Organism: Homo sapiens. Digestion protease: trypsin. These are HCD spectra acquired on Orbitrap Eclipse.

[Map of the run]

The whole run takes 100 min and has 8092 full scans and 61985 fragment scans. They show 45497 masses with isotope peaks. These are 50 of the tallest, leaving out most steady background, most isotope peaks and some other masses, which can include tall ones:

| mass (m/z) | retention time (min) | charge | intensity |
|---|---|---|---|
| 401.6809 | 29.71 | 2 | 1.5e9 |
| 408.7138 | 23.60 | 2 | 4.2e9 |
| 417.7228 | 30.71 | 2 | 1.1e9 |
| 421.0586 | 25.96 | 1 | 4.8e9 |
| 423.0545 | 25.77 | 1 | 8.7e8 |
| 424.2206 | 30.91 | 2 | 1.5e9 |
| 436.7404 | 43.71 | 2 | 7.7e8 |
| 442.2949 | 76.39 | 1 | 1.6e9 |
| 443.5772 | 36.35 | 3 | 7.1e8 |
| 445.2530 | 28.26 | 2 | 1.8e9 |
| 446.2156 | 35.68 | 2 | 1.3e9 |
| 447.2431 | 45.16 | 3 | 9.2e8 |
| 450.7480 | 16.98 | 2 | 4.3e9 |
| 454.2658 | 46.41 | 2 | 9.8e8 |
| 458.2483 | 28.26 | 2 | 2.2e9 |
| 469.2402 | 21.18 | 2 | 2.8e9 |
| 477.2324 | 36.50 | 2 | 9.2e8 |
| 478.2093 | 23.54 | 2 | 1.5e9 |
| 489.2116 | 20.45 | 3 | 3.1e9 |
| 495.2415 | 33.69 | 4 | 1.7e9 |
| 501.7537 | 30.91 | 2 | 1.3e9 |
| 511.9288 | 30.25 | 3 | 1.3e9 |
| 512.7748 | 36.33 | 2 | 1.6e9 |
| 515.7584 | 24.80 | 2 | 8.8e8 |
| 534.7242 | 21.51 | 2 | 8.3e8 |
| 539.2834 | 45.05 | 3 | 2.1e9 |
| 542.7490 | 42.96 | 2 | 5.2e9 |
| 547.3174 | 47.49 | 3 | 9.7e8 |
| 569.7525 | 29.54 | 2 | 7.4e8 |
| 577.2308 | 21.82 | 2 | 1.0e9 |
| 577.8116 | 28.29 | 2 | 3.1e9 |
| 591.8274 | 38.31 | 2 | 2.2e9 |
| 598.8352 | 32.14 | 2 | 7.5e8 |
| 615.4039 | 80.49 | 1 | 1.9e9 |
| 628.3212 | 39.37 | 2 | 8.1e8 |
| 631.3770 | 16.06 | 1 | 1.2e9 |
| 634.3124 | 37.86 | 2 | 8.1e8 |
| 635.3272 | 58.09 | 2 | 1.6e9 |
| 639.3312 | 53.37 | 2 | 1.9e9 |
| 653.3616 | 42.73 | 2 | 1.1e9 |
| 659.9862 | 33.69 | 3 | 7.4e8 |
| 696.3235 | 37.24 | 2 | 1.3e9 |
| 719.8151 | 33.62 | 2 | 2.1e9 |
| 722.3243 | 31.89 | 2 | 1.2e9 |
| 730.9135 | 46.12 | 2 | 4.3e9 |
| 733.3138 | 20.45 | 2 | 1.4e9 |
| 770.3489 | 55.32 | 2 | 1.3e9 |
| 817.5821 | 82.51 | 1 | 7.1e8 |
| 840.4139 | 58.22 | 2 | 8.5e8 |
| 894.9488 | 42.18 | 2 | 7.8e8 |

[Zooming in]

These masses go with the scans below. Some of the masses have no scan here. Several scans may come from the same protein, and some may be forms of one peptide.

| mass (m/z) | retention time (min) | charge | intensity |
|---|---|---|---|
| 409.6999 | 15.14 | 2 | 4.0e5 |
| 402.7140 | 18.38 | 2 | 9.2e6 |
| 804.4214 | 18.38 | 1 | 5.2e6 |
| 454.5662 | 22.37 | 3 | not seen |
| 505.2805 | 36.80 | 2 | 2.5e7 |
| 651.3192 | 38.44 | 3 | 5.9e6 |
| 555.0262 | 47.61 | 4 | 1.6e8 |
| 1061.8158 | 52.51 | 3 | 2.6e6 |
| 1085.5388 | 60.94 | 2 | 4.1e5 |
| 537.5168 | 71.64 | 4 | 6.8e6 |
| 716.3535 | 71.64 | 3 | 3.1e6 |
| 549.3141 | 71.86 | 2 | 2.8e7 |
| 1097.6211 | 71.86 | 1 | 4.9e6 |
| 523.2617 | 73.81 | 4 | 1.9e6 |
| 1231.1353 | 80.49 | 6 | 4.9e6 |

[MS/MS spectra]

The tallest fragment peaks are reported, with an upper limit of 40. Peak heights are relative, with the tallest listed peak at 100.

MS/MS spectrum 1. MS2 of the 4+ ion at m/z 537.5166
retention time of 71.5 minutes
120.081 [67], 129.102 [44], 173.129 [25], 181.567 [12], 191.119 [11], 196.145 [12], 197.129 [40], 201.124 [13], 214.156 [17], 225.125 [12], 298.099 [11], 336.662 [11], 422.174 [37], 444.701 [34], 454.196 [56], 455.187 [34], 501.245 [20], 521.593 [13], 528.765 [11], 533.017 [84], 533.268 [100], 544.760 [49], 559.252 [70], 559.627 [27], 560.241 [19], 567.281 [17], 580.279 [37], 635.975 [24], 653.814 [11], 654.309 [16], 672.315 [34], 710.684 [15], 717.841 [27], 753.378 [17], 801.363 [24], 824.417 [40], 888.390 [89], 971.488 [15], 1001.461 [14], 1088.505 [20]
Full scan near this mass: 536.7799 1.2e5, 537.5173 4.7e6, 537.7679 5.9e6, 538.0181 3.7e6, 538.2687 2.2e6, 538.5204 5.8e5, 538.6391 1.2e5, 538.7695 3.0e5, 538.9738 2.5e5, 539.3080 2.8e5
Proposed sequence: QLDDLKGAFASLSELHC[Carbamidomethyl]DK (prob. 0.99)
Protein: Hemoglobin fetal subunit beta (P02081, Bos taurus) (or a close relative), a common contaminant
Annotated peaks: 120.081 (imm. F), 129.102 (y1-H2O+), 173.129 (int SL-CO), 201.124 (int SL), 214.156 (a2+), 225.125 (b2-NH3+), 298.099 (int HC[Carbamidomethyl]), 336.662 (y5++), 422.174 (y3+), 444.701 (y7++), 454.196 (b4-H2O+), 455.187 (b4-NH3+), 501.245 (y8++), 521.593 (y14+++), 533.017 (p-H2O++++), 533.268 (p-NH3++++), 544.760 (y9++), 567.281 (b5-H2O+), 580.279 (y10++), 635.975 (y17+++), 653.814 (y11++), 654.309 (y5-H2O+), 672.315 (y5+), 717.841 (y13++), 753.378 (b7-NH3+), 801.363 (y6+), 824.417 (b8-NH3+), 888.390 (y7+), 971.488 (b9-NH3+), 1001.461 (y8+), 1088.505 (y9+)

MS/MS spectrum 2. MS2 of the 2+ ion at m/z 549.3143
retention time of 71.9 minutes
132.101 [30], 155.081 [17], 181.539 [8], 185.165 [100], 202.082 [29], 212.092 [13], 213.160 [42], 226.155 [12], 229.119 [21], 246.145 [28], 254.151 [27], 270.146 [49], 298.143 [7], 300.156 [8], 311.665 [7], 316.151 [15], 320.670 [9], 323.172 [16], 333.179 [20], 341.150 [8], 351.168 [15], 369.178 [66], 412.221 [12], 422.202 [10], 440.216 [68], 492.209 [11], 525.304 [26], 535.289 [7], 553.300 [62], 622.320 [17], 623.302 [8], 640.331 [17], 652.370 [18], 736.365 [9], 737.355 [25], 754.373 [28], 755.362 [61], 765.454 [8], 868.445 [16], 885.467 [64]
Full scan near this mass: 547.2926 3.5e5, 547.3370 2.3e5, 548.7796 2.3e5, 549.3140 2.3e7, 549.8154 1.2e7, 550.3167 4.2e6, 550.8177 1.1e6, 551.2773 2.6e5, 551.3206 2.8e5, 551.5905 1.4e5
Proposed sequence: VLPGVDALSNI (prob. 0.99)
Protein: Phosphoglycerate kinase 1 (PGK1, P00558)
Annotated peaks: 132.101 (y1+), 185.165 (a2+), 213.160 (b2+), 229.119 (y2-NH3+), 246.145 (y2+), 254.151 (int PGV), 300.156 (int DAL), 316.151 (y3-NH3+), 333.179 (y3+), 369.178 (int PGVD), 440.216 (int PGVDA), 553.300 (int PGVDAL), 652.370 (b7+), 765.454 (b8+), 868.445 (y9-NH3+), 885.467 (y9+)

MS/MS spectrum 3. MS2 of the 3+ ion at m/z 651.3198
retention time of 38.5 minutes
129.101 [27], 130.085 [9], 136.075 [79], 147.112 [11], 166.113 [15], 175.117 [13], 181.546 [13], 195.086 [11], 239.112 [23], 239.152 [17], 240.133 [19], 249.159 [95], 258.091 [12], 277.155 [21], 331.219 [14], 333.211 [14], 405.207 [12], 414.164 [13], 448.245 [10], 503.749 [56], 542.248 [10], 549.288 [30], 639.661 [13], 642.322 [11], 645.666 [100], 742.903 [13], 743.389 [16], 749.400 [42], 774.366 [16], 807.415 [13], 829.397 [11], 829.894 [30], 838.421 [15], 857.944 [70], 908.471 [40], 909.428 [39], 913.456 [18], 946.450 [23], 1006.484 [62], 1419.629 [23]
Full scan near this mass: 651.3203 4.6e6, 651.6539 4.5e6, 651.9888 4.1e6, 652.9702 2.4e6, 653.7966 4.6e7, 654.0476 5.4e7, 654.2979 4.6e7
Proposed sequence: YIQKPDNSPC[Carbamidomethyl]SITDSVK (prob. 0.99)
Protein: Target of Nesh-SH3 (ABI3BP, Q7Z7G0)
Annotated peaks: 129.101 (y1-H2O+), 130.085 (y1-NH3+), 136.075 (imm. Y), 147.112 (y1+), 249.159 (a2+), 258.091 (int PC[Carbamidomethyl]), 277.155 (b2+), 333.211 (y3+), 405.207 (b3+), 448.245 (y4+), 503.749 (y9++), 549.288 (y5+), 749.400 (y7+), 774.366 (y14++), 829.397 (y15-H2O++), 829.894 (y15-NH3++), 909.428 (y8+), 946.450 (b8+), 1006.484 (y9+), 1419.629 (y13+)

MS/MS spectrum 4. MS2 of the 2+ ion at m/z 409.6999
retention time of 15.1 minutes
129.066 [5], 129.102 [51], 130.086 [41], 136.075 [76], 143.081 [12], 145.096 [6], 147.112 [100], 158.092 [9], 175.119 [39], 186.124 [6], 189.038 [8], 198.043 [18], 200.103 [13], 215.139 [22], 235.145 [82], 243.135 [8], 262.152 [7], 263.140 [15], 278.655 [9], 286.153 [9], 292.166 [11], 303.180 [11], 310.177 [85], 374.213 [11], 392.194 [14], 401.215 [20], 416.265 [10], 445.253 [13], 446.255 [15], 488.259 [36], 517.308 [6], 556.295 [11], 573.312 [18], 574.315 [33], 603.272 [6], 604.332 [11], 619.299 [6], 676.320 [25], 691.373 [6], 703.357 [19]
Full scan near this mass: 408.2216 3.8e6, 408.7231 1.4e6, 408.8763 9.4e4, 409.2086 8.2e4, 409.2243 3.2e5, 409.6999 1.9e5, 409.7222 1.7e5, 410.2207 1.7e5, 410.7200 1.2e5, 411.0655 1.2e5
Proposed sequence: AAGMGAQGR (prob. 0.95)
Protein: Inositol 1,4,5-trisphosphate-gated calcium channel ITPR3 (ITPR3, Q14573)
Annotated peaks: 143.081 (b2+), 158.092 (y1-NH3+), 175.119 (y1+), 200.103 (b3+), 488.259 (y5+), 619.299 (y6+), 676.320 (y7+)

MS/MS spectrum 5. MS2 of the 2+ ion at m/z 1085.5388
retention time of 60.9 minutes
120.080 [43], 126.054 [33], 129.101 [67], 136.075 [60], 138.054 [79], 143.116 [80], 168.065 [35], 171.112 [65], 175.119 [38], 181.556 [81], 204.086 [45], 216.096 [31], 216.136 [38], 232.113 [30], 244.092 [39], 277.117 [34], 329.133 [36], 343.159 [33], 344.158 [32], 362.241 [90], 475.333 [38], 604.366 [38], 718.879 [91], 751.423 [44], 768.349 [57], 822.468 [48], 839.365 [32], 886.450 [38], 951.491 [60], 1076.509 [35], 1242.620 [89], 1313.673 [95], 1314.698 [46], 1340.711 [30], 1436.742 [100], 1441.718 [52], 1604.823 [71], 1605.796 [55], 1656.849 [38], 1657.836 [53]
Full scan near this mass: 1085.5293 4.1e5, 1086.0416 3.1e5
Proposed sequence: GIVDQ[Deamidated]SQQAYQEAFEISKK (prob. 0.50) or GIVDQSQ[Deamidated]QAYQEAFEISKK (prob. 0.35) or GIVDQSQQAYQEAFEISKK via the M+1 peak (prob. 0.05)
Protein: 14-3-3 protein zeta/delta (YWHAZ, P63104)
Annotated peaks under the best match: 120.080 (imm. F), 129.101 (y1-H2O+), 136.075 (imm. Y), 143.116 (a2+), 171.112 (b2+), 344.158 (int SQQ), 362.241 (y3+), 475.333 (y4+), 604.366 (y5+), 751.423 (y6+), 822.468 (y7+), 1242.620 (y10+), 1313.673 (y11+), 1441.718 (y12+), 1656.849 (y14+)

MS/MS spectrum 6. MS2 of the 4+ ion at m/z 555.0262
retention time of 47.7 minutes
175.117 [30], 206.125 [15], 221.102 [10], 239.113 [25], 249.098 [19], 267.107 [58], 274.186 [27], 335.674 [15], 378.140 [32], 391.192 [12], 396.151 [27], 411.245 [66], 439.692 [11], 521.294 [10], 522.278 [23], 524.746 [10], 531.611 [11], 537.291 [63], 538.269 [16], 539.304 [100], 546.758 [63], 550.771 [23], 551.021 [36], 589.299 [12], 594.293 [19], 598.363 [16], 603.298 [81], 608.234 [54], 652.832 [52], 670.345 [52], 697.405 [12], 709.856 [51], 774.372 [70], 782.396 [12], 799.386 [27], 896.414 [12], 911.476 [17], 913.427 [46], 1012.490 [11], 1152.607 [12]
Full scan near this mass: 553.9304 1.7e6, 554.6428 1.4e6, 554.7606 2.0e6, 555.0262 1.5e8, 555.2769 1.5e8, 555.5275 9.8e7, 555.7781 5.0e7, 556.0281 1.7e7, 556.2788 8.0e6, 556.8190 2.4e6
Proposed sequence: ITSPRDEWVFADM[Oxidation]DLLHR (prob. 0.60)
Protein: Pecanex-like protein 3 (PCNX3, Q9H6A9), if the peptide is right
Annotated peaks: 175.117 (y1+), 335.674 (b6++), 391.192 (b7-H2O++), 550.771 (p-NH3++++), 551.021 (p-NH3++++ iso1), 670.345 (b6+), 774.372 (y12++), 782.396 (y6-H2O+), 799.386 (b7+)

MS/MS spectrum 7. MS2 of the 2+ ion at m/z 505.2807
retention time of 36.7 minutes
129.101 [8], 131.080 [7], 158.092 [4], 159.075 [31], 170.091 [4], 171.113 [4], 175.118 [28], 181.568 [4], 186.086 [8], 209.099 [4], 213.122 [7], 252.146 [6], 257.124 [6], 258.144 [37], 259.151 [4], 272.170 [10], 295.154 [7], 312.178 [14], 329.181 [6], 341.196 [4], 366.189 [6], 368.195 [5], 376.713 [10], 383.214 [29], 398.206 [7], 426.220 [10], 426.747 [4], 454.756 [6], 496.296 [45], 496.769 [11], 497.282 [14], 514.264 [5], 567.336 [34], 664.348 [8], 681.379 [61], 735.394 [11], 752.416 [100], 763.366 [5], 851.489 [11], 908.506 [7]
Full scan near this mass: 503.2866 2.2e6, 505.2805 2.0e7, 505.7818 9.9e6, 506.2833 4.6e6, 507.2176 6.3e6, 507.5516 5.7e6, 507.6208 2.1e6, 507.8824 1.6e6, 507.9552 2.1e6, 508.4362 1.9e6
Proposed sequence: TGVANALAHR (prob. 0.99)
Protein: Hemoglobin fetal subunit beta (P02081, Bos taurus) (or a close relative), a common contaminant
Annotated peaks: 131.080 (a2+), 158.092 (y1-NH3+), 159.075 (b2+), 171.113 (int VA), 175.118 (y1+), 186.086 (int AN), 257.124 (int ANA), 258.144 (b3+), 295.154 (y2-NH3+), 312.178 (y2+), 329.181 (b4+), 341.196 (y6++), 366.189 (y3-NH3+), 368.195 (y7-NH3++), 376.713 (y7++), 383.214 (y3+), 454.756 (y9++), 496.296 (y4+), 496.769 (p-NH3++), 514.264 (b6+), 567.336 (y5+), 664.348 (y6-NH3+), 681.379 (y6+), 735.394 (y7-NH3+), 752.416 (y7+), 851.489 (y8+), 908.506 (y9+)

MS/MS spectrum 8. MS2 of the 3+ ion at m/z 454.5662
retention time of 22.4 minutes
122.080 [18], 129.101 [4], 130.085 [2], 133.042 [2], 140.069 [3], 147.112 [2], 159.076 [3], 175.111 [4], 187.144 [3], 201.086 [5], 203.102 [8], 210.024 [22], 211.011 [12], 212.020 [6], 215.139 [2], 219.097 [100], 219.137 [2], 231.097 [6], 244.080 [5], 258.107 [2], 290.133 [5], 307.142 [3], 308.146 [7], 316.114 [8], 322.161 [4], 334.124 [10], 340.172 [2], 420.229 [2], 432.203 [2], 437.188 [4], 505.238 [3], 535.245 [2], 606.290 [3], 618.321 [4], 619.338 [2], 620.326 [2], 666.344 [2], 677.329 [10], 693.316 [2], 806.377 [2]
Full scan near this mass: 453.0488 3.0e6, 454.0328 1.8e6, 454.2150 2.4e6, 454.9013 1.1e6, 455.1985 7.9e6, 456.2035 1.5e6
Proposed sequence: no confident match

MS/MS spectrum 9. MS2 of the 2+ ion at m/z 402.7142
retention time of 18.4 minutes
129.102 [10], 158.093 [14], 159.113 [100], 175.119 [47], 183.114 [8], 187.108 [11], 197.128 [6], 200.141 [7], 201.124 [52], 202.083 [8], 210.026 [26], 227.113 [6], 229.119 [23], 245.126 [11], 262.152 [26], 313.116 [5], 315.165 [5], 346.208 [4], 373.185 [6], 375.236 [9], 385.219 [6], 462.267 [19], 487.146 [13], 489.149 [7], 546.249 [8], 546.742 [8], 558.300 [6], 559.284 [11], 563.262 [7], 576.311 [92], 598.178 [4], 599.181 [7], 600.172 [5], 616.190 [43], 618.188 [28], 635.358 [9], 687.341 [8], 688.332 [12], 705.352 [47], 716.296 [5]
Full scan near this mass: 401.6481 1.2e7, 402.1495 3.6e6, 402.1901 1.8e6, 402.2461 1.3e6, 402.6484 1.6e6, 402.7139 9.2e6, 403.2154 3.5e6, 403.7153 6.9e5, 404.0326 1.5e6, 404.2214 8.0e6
Proposed sequence: LDNSTVR (prob. 0.95)
Protein: Liprin-alpha-2 (PPFIA2, O75334)
Annotated peaks: 158.093 (y1-NH3+), 175.119 (y1+), 201.124 (a2+), 229.119 (b2+), 315.165 (a3+), 375.236 (y3+), 462.267 (y4+), 558.300 (y5-H2O+), 559.284 (y5-NH3+), 576.311 (y5+)

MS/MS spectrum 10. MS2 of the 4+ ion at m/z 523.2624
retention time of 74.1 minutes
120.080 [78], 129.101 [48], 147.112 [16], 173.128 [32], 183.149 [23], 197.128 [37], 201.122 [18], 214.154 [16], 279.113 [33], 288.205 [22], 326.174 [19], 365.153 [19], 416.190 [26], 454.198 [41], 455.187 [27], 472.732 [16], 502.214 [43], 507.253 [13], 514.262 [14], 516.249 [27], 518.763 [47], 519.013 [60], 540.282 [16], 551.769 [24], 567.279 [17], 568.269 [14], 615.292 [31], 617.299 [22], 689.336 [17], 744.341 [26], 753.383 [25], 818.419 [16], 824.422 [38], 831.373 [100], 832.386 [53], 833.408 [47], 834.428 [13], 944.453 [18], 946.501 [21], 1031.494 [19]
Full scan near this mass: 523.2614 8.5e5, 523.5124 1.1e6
Compared with scan 1, the neutral mass is about 57.02 Da lighter. Moved by the same mass, divided by the ion's charge: scan 1's y3+ to 365.153, y5+ to 615.292, y6+ to 744.341, y7+ to 831.373, y7++ to 416.190.
Proposed sequence: QLDDLKGAFASLSELHCDK (prob. 0.99)
Protein: Hemoglobin fetal subunit beta (P02081, Bos taurus) (or a close relative), a common contaminant
Annotated peaks: 120.080 (imm. F), 147.112 (y1+), 214.154 (a2+), 365.153 (y3+), 416.190 (y7++), 454.198 (b4-H2O+), 455.187 (b4-NH3+), 472.732 (y8++), 502.214 (y4+), 507.253 (y9-H2O++), 516.249 (y9++), 518.763 (p-H2O++++), 519.013 (p-NH3++++), 540.282 (y15+++), 551.769 (y10++), 567.279 (b5-H2O+), 568.269 (b5-NH3+), 615.292 (y5+), 689.336 (y13++), 744.341 (y6+), 753.383 (y14++), 824.422 (b8-NH3+), 831.373 (y7+), 944.453 (y8+), 1031.494 (y9+)

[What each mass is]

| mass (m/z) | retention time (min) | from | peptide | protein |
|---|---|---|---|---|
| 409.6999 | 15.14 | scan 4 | AAGMGAQGR | ITPR3 |
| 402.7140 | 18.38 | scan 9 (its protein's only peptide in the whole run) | LDNSTVR | PPFIA2 (rests on one peptide) |
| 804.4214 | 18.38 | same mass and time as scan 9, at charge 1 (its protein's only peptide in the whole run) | LDNSTVR | PPFIA2 (rests on one peptide) |
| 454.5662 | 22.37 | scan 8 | no label | - |
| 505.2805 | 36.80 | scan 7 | TGVANALAHR | Hemoglobin fetal subunit beta (P02081) of Bos taurus (or a close relative), a contaminant |
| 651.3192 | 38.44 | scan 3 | YIQKPDNSPC[Carbamidomethyl]SITDSVK | ABI3BP |
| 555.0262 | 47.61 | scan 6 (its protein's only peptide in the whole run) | ITSPRDEWVFADM[Oxidation]DLLHR (uncertain) | PCNX3, if the peptide is right (rests on one peptide) |
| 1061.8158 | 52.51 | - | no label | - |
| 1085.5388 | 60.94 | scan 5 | GIVDQ[Deamidated]SQQAYQEAFEISKK (modification uncertain) | YWHAZ |
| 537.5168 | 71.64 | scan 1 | QLDDLKGAFASLSELHC[Carbamidomethyl]DK | Hemoglobin fetal subunit beta (P02081) of Bos taurus (or a close relative), a contaminant |
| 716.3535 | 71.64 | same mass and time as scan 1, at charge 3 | QLDDLKGAFASLSELHC[Carbamidomethyl]DK | Hemoglobin fetal subunit beta (P02081) of Bos taurus (or a close relative), a contaminant |
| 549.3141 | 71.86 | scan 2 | VLPGVDALSNI | PGK1 |
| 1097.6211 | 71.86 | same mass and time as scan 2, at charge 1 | VLPGVDALSNI | PGK1 |
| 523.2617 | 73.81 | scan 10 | QLDDLKGAFASLSELHCDK | Hemoglobin fetal subunit beta (P02081) of Bos taurus (or a close relative), a contaminant |
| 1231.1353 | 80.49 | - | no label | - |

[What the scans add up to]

- Scans 1, 7 and 10: 2 peptides of Hemoglobin fetal subunit beta (P02081, Bos taurus), a common contaminant. These scans cover residues 76-94 and 134-143 of its 145 residues.